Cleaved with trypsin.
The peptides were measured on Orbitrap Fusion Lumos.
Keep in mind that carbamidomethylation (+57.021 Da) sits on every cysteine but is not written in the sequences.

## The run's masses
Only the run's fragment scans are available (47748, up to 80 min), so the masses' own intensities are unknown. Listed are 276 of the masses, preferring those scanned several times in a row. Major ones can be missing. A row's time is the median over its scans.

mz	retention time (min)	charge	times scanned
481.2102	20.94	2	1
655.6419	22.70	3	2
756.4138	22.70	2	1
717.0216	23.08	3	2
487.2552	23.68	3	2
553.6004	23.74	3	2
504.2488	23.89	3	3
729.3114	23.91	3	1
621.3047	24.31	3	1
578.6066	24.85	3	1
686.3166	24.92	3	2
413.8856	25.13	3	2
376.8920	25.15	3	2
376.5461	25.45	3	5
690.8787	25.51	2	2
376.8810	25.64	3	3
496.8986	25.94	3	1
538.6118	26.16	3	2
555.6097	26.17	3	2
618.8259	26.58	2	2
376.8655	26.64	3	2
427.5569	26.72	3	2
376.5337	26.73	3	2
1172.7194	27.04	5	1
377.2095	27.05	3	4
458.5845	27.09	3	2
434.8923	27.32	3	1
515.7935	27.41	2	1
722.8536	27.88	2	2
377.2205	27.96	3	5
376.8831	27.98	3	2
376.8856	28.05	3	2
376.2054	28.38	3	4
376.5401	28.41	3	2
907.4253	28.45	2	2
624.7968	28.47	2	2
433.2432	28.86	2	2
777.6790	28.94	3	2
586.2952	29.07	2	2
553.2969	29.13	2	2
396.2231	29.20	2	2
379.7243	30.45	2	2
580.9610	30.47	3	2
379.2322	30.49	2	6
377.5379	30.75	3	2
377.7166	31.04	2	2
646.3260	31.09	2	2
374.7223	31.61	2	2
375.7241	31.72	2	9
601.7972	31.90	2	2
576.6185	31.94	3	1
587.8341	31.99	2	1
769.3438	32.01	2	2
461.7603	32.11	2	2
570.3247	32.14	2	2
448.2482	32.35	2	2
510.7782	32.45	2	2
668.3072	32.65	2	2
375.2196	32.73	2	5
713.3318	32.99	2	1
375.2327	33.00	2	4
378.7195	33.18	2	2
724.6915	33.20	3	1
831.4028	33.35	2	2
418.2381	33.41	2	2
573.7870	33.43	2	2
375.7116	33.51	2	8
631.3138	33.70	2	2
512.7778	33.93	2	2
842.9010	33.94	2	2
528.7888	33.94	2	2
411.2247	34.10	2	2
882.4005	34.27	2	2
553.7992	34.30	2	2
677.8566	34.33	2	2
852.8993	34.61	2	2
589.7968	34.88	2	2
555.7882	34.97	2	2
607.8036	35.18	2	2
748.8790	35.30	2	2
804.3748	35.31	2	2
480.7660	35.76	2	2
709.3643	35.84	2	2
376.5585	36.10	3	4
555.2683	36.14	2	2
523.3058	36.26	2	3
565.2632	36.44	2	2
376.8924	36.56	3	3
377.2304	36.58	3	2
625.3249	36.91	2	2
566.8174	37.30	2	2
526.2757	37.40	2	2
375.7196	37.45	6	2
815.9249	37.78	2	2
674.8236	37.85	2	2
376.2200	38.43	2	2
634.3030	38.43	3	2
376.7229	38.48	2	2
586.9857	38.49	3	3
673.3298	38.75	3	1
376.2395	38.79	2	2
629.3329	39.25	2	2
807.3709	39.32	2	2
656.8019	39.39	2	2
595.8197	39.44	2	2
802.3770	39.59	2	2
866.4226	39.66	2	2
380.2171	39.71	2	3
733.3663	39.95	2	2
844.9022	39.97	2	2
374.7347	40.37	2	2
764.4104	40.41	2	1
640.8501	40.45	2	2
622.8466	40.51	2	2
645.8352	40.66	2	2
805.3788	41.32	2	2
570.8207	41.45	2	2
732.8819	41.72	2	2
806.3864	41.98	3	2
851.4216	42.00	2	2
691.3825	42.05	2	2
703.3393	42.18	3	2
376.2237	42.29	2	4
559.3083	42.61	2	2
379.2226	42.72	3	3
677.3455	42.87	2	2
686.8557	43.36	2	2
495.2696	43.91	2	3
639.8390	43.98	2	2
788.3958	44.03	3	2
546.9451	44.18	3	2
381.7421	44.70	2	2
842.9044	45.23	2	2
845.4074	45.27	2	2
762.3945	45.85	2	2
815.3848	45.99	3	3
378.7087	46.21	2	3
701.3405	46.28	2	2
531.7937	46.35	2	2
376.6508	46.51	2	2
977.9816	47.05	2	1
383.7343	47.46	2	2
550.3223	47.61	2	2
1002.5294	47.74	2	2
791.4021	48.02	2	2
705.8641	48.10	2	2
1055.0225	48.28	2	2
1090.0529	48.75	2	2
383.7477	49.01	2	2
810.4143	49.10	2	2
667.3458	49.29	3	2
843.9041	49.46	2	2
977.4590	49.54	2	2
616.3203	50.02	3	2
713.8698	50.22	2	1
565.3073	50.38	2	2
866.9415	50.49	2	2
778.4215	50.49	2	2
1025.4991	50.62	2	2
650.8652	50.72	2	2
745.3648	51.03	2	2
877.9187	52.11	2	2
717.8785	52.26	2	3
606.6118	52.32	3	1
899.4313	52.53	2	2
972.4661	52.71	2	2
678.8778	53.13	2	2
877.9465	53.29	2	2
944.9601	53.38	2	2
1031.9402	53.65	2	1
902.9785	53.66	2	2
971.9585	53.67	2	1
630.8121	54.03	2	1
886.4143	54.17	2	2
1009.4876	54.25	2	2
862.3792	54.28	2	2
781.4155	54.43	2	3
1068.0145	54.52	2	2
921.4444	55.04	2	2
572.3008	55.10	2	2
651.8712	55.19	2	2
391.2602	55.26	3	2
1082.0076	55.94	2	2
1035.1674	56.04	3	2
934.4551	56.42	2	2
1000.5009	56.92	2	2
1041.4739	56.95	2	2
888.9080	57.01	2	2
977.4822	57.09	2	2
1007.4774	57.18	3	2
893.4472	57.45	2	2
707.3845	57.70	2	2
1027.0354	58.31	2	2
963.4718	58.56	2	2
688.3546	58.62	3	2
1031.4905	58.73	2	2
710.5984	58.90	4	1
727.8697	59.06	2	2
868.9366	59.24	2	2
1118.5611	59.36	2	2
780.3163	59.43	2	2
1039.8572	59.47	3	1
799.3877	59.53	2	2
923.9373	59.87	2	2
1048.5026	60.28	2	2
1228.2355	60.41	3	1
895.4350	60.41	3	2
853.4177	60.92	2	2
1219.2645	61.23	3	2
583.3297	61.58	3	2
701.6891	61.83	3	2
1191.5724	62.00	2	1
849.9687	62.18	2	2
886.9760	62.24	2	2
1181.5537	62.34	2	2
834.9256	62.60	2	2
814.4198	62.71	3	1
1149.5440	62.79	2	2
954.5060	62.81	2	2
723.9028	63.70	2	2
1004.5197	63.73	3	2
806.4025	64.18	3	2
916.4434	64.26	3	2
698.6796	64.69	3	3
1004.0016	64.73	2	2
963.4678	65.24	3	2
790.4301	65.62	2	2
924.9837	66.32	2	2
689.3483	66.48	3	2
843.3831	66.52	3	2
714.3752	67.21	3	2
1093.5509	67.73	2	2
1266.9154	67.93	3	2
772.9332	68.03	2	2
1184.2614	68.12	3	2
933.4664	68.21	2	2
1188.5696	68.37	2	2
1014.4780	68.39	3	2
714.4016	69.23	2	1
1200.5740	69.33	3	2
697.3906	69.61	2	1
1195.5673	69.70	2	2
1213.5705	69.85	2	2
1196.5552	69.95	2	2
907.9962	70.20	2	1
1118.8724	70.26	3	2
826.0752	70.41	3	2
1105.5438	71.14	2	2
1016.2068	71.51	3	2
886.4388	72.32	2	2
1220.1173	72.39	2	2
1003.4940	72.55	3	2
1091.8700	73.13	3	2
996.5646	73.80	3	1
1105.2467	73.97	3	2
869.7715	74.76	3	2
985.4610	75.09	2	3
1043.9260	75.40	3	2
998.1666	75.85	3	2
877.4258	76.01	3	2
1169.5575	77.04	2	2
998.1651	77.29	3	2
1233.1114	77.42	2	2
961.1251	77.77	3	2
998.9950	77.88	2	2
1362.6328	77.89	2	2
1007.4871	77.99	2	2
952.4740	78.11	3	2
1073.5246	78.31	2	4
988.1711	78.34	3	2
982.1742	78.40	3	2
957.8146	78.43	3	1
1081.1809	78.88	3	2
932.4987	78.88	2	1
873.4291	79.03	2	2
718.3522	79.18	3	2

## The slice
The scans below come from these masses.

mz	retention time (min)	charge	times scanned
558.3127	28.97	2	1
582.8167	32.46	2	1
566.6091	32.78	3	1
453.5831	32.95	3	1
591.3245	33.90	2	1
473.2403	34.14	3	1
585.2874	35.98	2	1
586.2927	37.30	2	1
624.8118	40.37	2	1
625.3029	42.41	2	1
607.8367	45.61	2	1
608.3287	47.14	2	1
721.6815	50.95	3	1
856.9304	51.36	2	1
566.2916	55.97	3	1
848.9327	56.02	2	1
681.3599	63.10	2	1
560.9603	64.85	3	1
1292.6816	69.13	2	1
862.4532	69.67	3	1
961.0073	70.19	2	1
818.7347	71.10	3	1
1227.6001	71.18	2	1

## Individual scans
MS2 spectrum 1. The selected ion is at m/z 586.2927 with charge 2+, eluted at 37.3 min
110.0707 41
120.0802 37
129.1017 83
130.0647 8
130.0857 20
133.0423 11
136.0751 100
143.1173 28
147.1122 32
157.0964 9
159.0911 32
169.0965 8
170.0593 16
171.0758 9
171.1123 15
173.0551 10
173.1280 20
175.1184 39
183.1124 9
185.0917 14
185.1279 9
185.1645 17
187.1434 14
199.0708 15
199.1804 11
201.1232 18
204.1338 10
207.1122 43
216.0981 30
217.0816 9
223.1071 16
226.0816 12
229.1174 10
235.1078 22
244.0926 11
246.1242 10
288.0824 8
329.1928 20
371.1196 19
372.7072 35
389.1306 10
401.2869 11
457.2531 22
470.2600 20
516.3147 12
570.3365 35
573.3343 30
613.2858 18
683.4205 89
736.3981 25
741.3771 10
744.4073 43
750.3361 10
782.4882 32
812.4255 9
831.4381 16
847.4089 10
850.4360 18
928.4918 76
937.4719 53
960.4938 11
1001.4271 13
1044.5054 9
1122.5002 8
Peak identities: immonium Y 136.08, y1 175.12, a2 207.11, b2 235.11, y3 401.29, y4 516.31, y5 573.33, y6 736.40, y7 850.44, y8 937.47
Peptide call: AYSNYGDIIR
Match confidence: 0.98

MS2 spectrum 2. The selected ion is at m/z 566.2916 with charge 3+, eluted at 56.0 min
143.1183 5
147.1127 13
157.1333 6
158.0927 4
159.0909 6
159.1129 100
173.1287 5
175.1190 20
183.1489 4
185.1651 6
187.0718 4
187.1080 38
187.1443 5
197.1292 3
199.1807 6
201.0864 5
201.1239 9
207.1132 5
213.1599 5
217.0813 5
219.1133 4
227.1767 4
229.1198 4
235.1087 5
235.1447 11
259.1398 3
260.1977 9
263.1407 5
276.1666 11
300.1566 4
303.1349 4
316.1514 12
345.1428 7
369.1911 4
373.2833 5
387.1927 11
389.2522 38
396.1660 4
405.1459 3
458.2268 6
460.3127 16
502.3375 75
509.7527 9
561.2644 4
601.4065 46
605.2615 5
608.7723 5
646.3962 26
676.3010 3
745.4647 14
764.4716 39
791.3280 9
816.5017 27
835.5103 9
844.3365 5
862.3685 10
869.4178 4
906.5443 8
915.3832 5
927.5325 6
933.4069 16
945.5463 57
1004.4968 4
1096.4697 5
Peak identities: none
Peptide call: none found

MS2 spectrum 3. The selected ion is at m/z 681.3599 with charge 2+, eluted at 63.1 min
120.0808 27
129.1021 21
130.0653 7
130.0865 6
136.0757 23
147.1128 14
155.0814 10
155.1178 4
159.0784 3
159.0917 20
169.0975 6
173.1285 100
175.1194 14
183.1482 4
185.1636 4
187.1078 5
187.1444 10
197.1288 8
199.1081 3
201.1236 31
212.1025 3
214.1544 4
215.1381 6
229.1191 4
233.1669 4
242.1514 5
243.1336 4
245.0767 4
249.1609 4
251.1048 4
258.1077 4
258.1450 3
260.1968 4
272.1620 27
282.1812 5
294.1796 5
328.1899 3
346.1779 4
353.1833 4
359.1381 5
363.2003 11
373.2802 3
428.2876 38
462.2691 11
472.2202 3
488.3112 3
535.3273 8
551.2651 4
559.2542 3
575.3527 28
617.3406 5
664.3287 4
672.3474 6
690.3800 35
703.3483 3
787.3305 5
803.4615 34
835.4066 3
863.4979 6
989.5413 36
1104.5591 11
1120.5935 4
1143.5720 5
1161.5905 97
Peak identities: immonium W 159.09, a2 173.13, y1 175.12, b2 201.12, internal LD 229.12, b3 258.15, internal DLV 328.19, y3-NH3 346.18, internal GDW 359.14, y3 363.20, y4 462.27, internal GDWL 472.22, b5 559.25, y5 575.35, y6 690.38, y7 803.46, y8 989.54, y9 1104.56, y10-H2O 1143.57, y10 1161.59
Peptide call: TVGDWLDLVTSR
Match confidence: 0.99

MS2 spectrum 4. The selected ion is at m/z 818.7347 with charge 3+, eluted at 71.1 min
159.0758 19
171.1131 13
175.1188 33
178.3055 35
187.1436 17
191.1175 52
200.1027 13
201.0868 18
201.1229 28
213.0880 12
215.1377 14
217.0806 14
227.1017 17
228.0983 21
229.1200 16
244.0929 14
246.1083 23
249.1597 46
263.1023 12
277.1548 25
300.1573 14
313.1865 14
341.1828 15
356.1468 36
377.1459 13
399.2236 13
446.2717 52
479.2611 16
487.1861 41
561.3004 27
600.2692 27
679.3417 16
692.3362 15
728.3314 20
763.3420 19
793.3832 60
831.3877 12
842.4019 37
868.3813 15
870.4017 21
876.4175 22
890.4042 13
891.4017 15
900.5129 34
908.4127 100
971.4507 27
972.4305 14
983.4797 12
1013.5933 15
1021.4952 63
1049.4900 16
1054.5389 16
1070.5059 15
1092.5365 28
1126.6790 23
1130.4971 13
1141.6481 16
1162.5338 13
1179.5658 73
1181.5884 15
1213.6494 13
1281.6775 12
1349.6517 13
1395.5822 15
Peak identities: internal TG 159.08, internal GI 171.11, y1 175.12, internal IS 201.12, internal DT 217.08, internal PE 227.10, internal ID 229.12, a2 249.16, b2 277.15, internal AID 300.16, internal PEE 356.15, y4 446.27, internal PEEM 487.19, y5 561.30, internal PEEMI 600.27, y6 692.34, internal PEEMIQ 728.33, b6 763.34, y7 793.38, b7 876.42, y8-H2O 890.40, y8 908.41, y9 1021.50, y10 1092.54, b10 1162.53, y11 1179.57
Peptide call: IYPEEMIQTGISAIDTMN(deam)SIAR
Match confidence: 0.99

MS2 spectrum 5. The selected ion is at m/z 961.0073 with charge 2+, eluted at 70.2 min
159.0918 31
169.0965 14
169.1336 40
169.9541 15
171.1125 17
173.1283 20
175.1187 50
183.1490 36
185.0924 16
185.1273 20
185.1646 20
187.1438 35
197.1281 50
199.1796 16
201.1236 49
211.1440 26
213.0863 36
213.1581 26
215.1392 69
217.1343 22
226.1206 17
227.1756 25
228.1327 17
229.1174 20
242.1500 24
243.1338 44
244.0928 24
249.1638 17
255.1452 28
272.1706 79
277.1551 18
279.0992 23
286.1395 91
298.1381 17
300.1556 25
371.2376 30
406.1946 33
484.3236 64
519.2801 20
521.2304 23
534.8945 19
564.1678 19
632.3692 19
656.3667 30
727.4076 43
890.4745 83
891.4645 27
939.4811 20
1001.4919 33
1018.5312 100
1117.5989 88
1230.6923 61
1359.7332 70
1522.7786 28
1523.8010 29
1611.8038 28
Peak identities: internal VP-CO 169.13, b2 171.11, y1 175.12, internal LV-CO 185.16, internal VP 197.13, internal DL-CO 201.12, internal LV 213.16, internal EL-CO 215.14, internal VQ 228.13, internal DL 229.12, internal EL 243.13, internal AGN(deam) 244.09, y2-NH3 255.15, y2 272.17, internal LY 277.16, b3 286.14, internal ADL 300.16, y3 371.24, internal LYE 406.19, y4 484.32, internal LYEL 519.28, y6 656.37, y7 727.41, y8 890.47, y9-NH3 1001.49, y9 1018.53, y10 1117.60, y11 1230.69, y12 1359.73, y13 1522.78
Peptide call: VADLYELVQYAGN(deam)IVPR
Match confidence: 0.98

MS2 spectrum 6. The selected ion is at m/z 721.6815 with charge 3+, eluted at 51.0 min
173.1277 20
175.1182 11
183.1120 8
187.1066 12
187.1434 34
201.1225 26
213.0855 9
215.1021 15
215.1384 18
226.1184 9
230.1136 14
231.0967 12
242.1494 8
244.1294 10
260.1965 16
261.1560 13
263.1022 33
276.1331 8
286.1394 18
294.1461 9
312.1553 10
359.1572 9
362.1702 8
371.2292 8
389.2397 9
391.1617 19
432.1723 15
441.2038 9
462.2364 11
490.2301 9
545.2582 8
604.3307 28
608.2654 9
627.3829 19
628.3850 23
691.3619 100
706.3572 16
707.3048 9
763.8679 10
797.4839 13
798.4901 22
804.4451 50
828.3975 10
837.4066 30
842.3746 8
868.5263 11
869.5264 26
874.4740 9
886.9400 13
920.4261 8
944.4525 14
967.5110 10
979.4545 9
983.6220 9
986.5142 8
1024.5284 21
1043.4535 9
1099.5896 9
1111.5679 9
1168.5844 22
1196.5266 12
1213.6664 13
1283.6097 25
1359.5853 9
Peak identities: y2 260.20, b3 276.13, internal VFD 362.17, y3-H2O 371.23, y3 389.24, internal SSQE 432.17, b5 462.24, y5 604.33, y6 691.36, y7 804.45, y17²⁺ 944.45, y8 967.51, y9 1024.53, y10 1111.57, y11 1168.58, b12 1196.53, y12 1283.61, b13 1359.59
Peptide call: GAFSVFDRDGSGYISSQELK
Match confidence: 0.99

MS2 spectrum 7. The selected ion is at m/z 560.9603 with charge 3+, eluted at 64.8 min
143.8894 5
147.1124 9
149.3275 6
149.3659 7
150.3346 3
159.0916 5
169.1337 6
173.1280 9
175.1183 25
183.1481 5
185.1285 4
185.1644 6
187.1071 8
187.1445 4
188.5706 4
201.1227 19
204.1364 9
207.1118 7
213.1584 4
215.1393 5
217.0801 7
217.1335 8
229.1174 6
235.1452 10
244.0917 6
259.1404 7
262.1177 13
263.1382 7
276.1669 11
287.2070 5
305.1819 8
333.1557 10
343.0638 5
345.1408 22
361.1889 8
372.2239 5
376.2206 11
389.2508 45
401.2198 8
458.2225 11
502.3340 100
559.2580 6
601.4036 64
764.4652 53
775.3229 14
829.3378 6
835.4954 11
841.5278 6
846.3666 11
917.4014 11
Peak identities: none
Peptide call: none found

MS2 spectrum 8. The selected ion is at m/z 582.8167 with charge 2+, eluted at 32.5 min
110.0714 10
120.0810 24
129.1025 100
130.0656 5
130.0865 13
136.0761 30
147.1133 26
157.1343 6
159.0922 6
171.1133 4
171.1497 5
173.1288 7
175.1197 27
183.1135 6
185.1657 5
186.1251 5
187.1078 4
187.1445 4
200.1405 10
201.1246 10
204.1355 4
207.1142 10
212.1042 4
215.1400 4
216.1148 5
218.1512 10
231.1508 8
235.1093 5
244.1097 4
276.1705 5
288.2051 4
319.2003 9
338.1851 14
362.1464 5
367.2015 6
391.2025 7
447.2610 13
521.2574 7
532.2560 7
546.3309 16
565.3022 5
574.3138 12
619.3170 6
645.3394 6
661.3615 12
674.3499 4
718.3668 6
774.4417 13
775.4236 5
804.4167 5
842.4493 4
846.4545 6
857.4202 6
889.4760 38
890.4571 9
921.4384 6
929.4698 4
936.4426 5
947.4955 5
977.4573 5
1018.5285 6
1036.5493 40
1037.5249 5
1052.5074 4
Peak identities: immonium F 120.08, y1-H2O 129.10, y1-NH3 130.09, y1 147.11, y2-H2O 200.14, y2-NH3 201.12, y2 218.15, b2 276.17, y3 319.20, b3 391.20, y5 447.26, y6 546.33, precursor-NH3²⁺ 574.31, b5 619.32, y7 661.36, y8 774.44, b8 846.45, y9 889.48, b9-H2O 929.47, b9 947.50, b10 1018.53, y10 1036.55
Peptide call: KFDLDVGATAK
Match confidence: 0.99

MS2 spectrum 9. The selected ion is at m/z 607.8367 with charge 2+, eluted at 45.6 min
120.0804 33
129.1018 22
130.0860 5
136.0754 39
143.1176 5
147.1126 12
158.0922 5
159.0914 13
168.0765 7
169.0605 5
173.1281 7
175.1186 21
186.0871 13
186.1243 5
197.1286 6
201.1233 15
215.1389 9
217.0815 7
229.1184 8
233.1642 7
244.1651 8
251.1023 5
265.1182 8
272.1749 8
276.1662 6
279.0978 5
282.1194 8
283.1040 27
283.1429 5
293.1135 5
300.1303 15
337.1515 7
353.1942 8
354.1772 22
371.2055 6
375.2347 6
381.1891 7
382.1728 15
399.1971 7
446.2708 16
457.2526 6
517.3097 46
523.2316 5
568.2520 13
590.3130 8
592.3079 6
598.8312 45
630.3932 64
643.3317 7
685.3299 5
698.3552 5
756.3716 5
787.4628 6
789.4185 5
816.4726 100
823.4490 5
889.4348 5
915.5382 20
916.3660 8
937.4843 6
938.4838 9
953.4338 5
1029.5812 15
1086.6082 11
Peak identities: a2 158.09, immonium W 159.09, b2-H2O 168.08, b2-NH3 169.06, internal VT-CO 173.13, y1 175.12, b2 186.09, internal VT 201.12, y2 276.17, b3-H2O 282.12, b3-NH3 283.10, b3 300.13, a4 371.21, y3 375.23, b4-H2O 381.19, b4-NH3 382.17, b4 399.20, y4 446.27, y5 517.31, b5-NH3 568.25, precursor-H2O²⁺ 598.83, y6 630.39, b6 698.36, y7 816.47, y8 915.54, y9 1029.58, y10 1086.61
Peptide call: QGNVWLAAVTR
Match confidence: 0.98

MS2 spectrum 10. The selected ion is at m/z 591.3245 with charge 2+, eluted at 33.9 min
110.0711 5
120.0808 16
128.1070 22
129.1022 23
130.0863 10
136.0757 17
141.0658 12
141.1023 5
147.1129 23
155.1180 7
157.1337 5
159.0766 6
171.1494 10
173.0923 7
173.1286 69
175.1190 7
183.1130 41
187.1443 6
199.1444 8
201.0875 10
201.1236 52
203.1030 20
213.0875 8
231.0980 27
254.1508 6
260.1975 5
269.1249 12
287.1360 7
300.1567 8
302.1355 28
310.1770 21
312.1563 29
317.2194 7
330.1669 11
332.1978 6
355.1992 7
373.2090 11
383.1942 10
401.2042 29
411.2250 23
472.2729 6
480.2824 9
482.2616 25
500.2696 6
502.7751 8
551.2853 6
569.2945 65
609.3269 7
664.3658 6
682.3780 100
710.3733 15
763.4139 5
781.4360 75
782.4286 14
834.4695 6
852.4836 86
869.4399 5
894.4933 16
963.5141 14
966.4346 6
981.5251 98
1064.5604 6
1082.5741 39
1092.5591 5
Peak identities: y1-H2O 129.10, y1-NH3 130.09, immonium Y 136.08, y1 147.11, internal AT 173.09, a2 173.13, b2-H2O 183.11, internal EA 201.09, b2 201.12, internal TE-CO 203.10, internal TE-H2O 213.09, internal TE 231.10, internal EAV 300.16, internal TEA 302.14, y2 310.18, b3-H2O 312.16, b3 330.17, a4 373.21, b4-H2O 383.19, b4 401.20, y3 411.23, y4 482.26, b5 500.27, y5-H2O 551.29, y5 569.29, y6-H2O 664.37, y6 682.38, y8-H2O 834.47, y8 852.48, y9-H2O 963.51, y9 981.53, y10-H2O 1064.56, y10 1082.57
Peptide call: VTEAVLSATYK
Match confidence: 0.99
Probable second peptide in the scan: GTQLATEYGIK, charge 2, m/z 590.81; its peaks: b2 159.08, y2 260.20, b3 287.14, y3 317.22, y4 480.28, y5 609.33, y6 710.37, y8 894.49

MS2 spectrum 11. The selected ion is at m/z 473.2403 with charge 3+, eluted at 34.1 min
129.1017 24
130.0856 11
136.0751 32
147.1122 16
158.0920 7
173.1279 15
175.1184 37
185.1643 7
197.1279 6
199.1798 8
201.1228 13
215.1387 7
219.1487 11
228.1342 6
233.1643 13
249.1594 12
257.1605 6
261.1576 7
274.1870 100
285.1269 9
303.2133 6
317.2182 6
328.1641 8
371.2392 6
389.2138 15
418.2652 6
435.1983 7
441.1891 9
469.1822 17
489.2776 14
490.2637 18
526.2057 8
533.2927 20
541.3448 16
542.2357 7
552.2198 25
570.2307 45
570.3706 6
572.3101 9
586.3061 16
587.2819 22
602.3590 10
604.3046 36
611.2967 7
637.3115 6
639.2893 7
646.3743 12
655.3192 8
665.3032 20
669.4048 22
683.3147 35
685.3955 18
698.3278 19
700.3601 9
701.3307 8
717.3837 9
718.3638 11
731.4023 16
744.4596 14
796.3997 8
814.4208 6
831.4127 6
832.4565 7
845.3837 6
Peak identities: immonium Y 136.08, y1-NH3 158.09, y1 175.12, internal TL-H2O 197.13, internal TL 215.14, internal LN 228.13, y2-NH3 257.16, y2 274.19, y3 389.21, b4-H2O 469.18, y4 490.26, b5-H2O 570.23, y5-NH3 587.28, y5 604.30, b6-H2O 683.31, y6-NH3 700.36, b6 701.33, y6 717.38, b7-H2O 796.40, b7 814.42
Peptide call: EGYHTLLNTDVR
Match confidence: 0.99

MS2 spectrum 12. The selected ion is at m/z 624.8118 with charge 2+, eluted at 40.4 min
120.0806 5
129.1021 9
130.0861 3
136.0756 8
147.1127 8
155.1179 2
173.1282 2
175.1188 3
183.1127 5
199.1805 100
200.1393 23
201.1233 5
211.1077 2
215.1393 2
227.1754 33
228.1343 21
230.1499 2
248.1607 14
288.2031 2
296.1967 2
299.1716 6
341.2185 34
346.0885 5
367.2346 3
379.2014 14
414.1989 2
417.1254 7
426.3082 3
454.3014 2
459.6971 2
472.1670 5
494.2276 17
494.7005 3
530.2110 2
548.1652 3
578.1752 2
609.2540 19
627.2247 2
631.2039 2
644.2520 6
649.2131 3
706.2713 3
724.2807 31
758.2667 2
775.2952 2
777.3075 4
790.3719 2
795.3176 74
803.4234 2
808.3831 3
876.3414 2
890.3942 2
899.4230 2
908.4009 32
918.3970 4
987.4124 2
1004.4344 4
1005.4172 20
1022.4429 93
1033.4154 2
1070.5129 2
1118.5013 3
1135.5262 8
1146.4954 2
Peak identities: y1-H2O 129.10, y1-NH3 130.09, y1 147.11, a2 199.18, internal IN-CO 200.14, b2 227.18, internal IN 228.13, y2-H2O 230.15, y2 248.16, internal NLA 299.17, b3 341.22, internal DDD 346.09, y3 379.20, internal NLAD 414.20, internal ADDD 417.13, a4 426.31, b4 454.30, y4 494.23, y5 609.25, y6-H2O 706.27, y6 724.28, y7-H2O 777.31, y7 795.32, y8-H2O 890.39, y8 908.40, y9-H2O 1004.43, y9-NH3 1005.42, y9 1022.44, y10-NH3 1118.50, y10 1135.53
Peptide call: LINLADDDMTK
Match confidence: 0.99

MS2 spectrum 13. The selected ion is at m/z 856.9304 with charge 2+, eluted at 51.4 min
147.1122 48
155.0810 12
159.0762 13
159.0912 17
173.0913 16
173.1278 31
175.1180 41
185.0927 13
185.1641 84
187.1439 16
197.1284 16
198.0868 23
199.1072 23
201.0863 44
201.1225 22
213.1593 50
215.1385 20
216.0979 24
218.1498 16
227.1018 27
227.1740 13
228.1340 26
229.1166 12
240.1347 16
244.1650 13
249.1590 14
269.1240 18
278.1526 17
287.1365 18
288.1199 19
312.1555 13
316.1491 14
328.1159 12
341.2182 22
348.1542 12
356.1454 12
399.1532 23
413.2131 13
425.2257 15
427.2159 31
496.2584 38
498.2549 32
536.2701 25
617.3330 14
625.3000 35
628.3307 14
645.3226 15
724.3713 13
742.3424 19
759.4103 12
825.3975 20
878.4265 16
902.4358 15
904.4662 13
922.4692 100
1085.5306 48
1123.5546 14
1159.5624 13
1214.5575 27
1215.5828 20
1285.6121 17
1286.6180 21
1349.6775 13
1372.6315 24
Peak identities: y1 147.11, internal SA 159.08, internal AE-CO 173.09, internal TV-CO 173.13, a2 185.16, internal QS-H2O 198.09, internal PT 199.11, internal AE 201.09, internal TV 201.12, b2 213.16, internal QS 216.10, internal VQ 228.13, internal VE 229.12, internal QSA-H2O 269.12, y2 278.15, internal QSA 287.14, internal SAE 288.12, b3 341.22, internal EAF 348.15, y7²⁺ 413.21, y3 425.23, internal PTVE 427.22, y4 496.26, internal PTVEA 498.25, y5 625.30, b6 628.33, internal PTVEAF 645.32, y6 724.37, y13-NH3²⁺ 742.34, y8-H2O 904.47, y8 922.47, y9 1085.53, y11 1285.61, y11+i 1286.62, y12 1372.63
Peptide call: LVQSAEYPTVEAFMK
Match confidence: 0.99

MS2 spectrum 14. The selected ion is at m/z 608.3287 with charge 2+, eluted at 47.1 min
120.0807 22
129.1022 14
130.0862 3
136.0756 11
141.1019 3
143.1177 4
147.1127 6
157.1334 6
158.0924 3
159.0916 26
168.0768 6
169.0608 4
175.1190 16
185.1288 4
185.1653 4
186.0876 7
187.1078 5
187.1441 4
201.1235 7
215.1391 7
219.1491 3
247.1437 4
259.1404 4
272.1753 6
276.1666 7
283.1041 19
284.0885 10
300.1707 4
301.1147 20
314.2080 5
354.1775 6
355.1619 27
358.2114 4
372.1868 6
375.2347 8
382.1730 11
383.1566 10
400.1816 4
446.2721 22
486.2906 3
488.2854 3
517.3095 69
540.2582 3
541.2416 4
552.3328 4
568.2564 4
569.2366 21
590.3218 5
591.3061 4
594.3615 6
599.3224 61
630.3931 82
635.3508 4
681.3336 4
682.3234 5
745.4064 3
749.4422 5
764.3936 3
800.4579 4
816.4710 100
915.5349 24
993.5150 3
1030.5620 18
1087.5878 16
Relative to scan 9, the neutral mass is about 0.98 Da heavier. The peaks in common include scan 9's y1, y2, y3, y4, y5, y6, y7 and y8. Moved by the same mass: scan 9's b3 to 301.11, b4 to 400.18, y9 to 1030.56, y10 to 1087.59.
Peak identities: internal LA-CO 157.13, a2 158.09, immonium W 159.09, b2-H2O 168.08, b2-NH3 169.06, y1 175.12, internal LA 185.13, b2 186.09, internal VT 201.12, y2-NH3 259.14, internal WL-CO 272.18, y2 276.17, b3-H2O 283.10, b3-NH3 284.09, internal WL 300.17, b3 301.11, y3-NH3 358.21, a4 372.19, y3 375.23, b4-H2O 382.17, b4-NH3 383.16, b4 400.18, y4 446.27, y5 517.31, b5-H2O 568.26, b5-NH3 569.24, precursor-H2O²⁺ 599.32, y6 630.39, b6-H2O 681.33, b6-NH3 682.32, y7 816.47, y8 915.53, y9 1030.56, y10 1087.59
Peptide call: QGN(deam)VWLAAVTR
Match confidence: 0.98

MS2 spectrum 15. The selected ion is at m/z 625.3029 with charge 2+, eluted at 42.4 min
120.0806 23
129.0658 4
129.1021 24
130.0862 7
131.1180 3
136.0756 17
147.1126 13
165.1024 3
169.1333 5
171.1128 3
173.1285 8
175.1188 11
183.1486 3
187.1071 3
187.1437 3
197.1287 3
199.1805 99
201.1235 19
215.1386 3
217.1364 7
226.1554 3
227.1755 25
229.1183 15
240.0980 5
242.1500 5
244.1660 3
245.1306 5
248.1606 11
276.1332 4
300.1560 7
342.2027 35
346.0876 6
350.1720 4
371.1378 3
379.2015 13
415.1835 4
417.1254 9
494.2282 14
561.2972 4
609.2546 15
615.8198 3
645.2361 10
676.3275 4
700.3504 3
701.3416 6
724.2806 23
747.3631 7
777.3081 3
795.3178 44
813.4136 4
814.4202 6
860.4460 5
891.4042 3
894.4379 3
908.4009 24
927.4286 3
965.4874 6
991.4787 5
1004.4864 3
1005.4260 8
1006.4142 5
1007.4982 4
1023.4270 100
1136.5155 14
Against scan 12, this peptide measures about 0.98 Da heavier. Shared peaks include scan 12's y1, y2, y3, y4, y5, y6, y7 and y8. Shifted by that mass: scan 12's b3 to 342.20, y9 to 1023.43, y10 to 1136.52.
Peak identities: y1-H2O 129.10, y1-NH3 130.09, y1 147.11, a2 199.18, internal IN(deam)-CO 201.12, b2 227.18, internal IN(deam) 229.12, y2 248.16, internal N(deam)LA 300.16, b3 342.20, internal DDD 346.09, y3 379.20, internal N(deam)LAD 415.18, internal ADDD 417.13, y4 494.23, y5 609.25, y6 724.28, y7-H2O 777.31, y7 795.32, y8 908.40, y9-H2O 1005.43, y9 1023.43, y10 1136.52
Peptide call: LIN(deam)LADDDMTK
Match confidence: 0.99

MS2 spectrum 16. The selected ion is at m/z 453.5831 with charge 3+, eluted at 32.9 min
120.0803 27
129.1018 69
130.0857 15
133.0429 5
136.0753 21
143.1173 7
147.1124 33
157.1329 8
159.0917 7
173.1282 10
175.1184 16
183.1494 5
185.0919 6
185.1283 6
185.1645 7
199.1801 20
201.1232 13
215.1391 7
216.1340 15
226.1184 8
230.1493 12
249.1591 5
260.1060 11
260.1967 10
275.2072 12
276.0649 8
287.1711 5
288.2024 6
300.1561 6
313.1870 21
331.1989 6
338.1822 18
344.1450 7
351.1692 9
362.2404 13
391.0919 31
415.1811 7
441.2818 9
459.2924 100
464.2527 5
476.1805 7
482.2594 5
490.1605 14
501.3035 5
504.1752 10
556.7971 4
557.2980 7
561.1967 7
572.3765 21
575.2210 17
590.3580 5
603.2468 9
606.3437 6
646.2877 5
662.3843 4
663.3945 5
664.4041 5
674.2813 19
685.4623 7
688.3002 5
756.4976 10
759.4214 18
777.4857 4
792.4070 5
Peak identities: y1-H2O 129.10, y1-NH3 130.09, immonium C(cam) 133.04, y1 147.11, y4²⁺ 230.15, b2 260.11, y2 275.21, internal DIA 300.16, internal PSK 313.19, internal DDI 344.15, y3 362.24, internal CDD 391.09, internal DDIA 415.18, y4-H2O 441.28, y4 459.29, b4 490.16, internal CDDI 504.18, y5 572.38, b5 603.25, a6 646.29, b6 674.28, y6 685.46, y7 756.50
Peptide call: VCDDIAIIPSKK
Match confidence: 0.99

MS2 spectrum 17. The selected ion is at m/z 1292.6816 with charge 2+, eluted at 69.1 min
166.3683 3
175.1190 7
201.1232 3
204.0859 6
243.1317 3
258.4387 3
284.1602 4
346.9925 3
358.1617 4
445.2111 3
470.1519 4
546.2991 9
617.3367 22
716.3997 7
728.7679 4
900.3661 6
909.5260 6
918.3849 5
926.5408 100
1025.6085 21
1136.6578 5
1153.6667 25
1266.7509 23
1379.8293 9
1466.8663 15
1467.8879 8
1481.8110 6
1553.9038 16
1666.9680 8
Peak identities: y1 175.12, internal SI 201.12, internal IE 243.13, b3-H2O 284.16, internal IED 358.16, y5 546.30, y6 617.34, y7 716.40, b8-H2O 900.37, y9 926.54, y10 1025.61, y11 1153.67, y12 1266.75, y13 1379.83, y14 1466.87, y15 1553.90, y16 1666.97
Peptide call: TSIEDQDELSSLLQVPLVAGTVNR
Match confidence: 0.99

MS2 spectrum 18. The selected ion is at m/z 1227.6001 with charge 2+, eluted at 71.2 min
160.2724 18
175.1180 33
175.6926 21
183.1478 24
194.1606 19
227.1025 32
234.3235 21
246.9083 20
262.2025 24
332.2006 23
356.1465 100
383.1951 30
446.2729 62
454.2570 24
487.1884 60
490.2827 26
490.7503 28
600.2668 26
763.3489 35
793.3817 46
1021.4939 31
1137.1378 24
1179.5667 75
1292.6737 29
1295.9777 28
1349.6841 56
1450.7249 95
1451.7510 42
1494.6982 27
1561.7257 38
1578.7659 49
Same neutral mass as scan 4, at another charge and at about the same time. Recurring here: that scan's y1, y4, y7, y9 and y11.
Peak identities: y1 175.12, internal PE 227.10, internal PEE 356.15, y4 446.27, internal PEEM 487.19, internal PEEMI 600.27, y7 793.38, y9 1021.49, y11 1179.57, y12 1292.67, y13 1349.68, y14 1450.72, y15-NH3 1561.73, y15 1578.77
Peptide call: IYPEEMIQTGISAIDTMN(deam)SIAR
Match confidence: 0.90

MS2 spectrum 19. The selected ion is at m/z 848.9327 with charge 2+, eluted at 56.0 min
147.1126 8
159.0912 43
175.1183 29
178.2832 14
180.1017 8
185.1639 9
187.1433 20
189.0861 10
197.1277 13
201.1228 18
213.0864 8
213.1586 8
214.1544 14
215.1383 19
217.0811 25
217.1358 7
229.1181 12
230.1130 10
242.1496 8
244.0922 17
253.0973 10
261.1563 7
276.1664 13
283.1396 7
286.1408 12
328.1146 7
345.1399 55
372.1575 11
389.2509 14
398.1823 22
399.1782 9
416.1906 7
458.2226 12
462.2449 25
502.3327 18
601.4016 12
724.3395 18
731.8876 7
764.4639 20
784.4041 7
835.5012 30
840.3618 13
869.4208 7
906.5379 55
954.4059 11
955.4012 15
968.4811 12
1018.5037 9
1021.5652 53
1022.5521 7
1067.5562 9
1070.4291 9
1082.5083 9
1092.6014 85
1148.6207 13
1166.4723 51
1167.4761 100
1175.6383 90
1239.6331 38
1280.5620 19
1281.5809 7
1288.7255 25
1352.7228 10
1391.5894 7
Peak identities: none
Peptide call: no peptide assigned

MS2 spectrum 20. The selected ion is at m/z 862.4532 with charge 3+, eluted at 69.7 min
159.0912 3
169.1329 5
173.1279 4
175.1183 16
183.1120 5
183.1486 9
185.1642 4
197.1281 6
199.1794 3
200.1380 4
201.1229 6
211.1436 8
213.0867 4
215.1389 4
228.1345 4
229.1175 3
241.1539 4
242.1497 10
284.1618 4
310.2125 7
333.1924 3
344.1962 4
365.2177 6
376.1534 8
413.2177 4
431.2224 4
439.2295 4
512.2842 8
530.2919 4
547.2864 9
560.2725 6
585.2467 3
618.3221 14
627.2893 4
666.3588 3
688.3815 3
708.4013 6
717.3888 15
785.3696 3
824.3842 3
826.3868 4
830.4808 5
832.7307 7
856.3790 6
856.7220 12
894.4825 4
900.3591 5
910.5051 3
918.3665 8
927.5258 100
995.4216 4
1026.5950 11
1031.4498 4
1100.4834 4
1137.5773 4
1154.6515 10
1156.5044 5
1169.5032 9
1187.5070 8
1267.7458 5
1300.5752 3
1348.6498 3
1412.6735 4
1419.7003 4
Against scan 17, the neutral mass is about 0.99 Da heavier. Shared peaks include that scan's y1. Shifted by that mass: scan 17's y5 to 547.29, y6 to 618.32, y7 to 717.39, y9 to 927.53, y10 to 1026.60.
Peak identities: internal VP-CO 169.13, internal SI-CO 173.13, y1 175.12, internal SI-H2O 183.11, internal PL-CO 183.15, internal VP 197.13, internal QV-CO 200.14, internal SI 201.12, internal PL 211.14, internal QV 228.13, internal LQ 242.15, b3-H2O 284.16, internal VPL 310.21, y5 547.29, y6 618.32, y7 717.39, y8 830.48, b8-H2O 900.36, y9-NH3 910.51, b8 918.37, y9 927.53, y10 1026.60, b9 1031.45, b10-H2O 1100.48, y11 1154.65, b11-H2O 1187.51, y12 1267.75, b12-H2O 1300.58
Peptide call: TSIEDQDELSSLLQVPLVAGTVN(deam)R
Match confidence: 0.85

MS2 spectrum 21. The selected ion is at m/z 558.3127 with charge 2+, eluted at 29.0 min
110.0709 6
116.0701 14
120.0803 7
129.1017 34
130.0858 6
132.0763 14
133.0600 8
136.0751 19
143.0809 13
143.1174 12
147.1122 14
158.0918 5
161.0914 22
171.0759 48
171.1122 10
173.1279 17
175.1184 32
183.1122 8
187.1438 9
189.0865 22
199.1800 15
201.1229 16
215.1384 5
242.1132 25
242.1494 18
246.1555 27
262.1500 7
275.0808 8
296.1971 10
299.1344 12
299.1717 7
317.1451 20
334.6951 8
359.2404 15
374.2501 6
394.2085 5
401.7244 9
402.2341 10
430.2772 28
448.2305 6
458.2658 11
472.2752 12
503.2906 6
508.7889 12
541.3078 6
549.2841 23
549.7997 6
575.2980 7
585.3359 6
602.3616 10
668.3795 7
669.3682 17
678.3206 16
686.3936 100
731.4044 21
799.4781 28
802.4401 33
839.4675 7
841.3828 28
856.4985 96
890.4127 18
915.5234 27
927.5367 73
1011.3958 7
Peak identities: internal GL-CO 143.12, y1-NH3 158.09, a2 161.09, b2-H2O 171.08, internal GL 171.11, y1 175.12, b2 189.09, b3-H2O 242.11, internal LQ 242.15, y2 246.16, b4-H2O 299.13, internal GLQ 299.17, b4 317.15, y3 359.24, y4 430.28, y5-NH3 541.31, precursor-NH3²⁺ 549.80, y6-NH3 669.37, y6 686.39, y7 799.48, y8-NH3 839.47, y8 856.50, y9 927.54
Peptide call: STAGLQQAIAR
Match confidence: 0.99

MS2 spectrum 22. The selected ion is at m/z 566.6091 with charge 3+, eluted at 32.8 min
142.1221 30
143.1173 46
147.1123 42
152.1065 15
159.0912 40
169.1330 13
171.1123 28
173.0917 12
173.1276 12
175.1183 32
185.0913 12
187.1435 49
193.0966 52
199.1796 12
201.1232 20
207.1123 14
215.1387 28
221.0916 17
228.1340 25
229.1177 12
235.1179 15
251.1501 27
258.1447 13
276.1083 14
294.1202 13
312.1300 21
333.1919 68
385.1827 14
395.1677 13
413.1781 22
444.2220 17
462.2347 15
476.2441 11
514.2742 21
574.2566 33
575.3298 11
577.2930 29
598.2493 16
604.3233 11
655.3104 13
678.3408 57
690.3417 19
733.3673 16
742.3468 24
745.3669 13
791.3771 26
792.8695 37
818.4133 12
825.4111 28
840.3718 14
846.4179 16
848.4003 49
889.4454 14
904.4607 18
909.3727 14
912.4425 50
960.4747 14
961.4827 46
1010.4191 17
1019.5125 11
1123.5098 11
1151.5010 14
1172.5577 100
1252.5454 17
Peak identities: y1 147.11, immonium W 159.09, a2 187.14, b2 215.14, internal SSH-H2O 294.12, internal SSH 312.13, y2 333.19, internal TSSH 413.18, y3-H2O 444.22, y3 462.23, y4 575.33, internal PN(deam)AAQD 598.25, y11²⁺ 655.31, y5 690.34, y13²⁺ 742.35, b8-H2O 791.38, y14²⁺ 792.87, y6 818.41, y7 889.45, y8 960.47, b11 1123.51, y10 1172.56
Peptide call: LTSSHPN(deam)AAQDIEWK
Match confidence: 0.98

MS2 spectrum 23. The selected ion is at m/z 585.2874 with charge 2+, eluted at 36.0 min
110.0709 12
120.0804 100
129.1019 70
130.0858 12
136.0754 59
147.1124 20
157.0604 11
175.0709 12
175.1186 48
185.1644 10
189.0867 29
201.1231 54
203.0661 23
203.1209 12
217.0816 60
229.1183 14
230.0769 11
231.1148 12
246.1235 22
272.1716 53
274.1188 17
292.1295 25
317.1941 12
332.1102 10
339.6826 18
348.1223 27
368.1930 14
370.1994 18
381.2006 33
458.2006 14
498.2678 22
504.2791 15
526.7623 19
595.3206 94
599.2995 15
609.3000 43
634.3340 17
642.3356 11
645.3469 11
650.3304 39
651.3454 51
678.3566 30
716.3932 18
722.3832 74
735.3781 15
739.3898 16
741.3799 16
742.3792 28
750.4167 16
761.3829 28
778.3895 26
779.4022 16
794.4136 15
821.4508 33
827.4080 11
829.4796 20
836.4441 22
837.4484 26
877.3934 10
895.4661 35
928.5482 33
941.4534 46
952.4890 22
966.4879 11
Peak identities: immonium Y 136.08, y1 175.12, a2 189.09, b2 217.08, y3 317.19, b3 348.12, y5 609.30, y6 722.38, y7 821.45, y8 952.49
Peptide call: SEMVIYEAAR as its M+1 isotope
Match confidence: 0.99

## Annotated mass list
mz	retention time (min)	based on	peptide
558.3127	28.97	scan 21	STAGLQQAIAR
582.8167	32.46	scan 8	KFDLDVGATAK
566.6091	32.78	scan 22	LTSSHPN(deam)AAQDIEWK
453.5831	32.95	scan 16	VCDDIAIIPSKK
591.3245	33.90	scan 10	VTEAVLSATYK
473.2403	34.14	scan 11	EGYHTLLNTDVR
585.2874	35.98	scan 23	SEMVIYEAAR as its M+1 isotope
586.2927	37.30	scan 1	AYSNYGDIIR
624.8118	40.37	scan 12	LINLADDDMTK
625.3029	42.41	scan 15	LIN(deam)LADDDMTK
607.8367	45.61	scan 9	QGNVWLAAVTR
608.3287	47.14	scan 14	QGN(deam)VWLAAVTR
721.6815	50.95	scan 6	GAFSVFDRDGSGYISSQELK
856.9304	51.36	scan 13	LVQSAEYPTVEAFMK
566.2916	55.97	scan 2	unknown
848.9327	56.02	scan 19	unknown
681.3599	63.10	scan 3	TVGDWLDLVTSR
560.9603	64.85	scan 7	unknown
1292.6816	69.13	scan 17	TSIEDQDELSSLLQVPLVAGTVNR
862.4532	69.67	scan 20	TSIEDQDELSSLLQVPLVAGTVN(deam)R
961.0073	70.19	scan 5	VADLYELVQYAGN(deam)IVPR
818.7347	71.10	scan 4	IYPEEMIQTGISAIDTMN(deam)SIAR
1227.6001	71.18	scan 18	IYPEEMIQTGISAIDTMN(deam)SIAR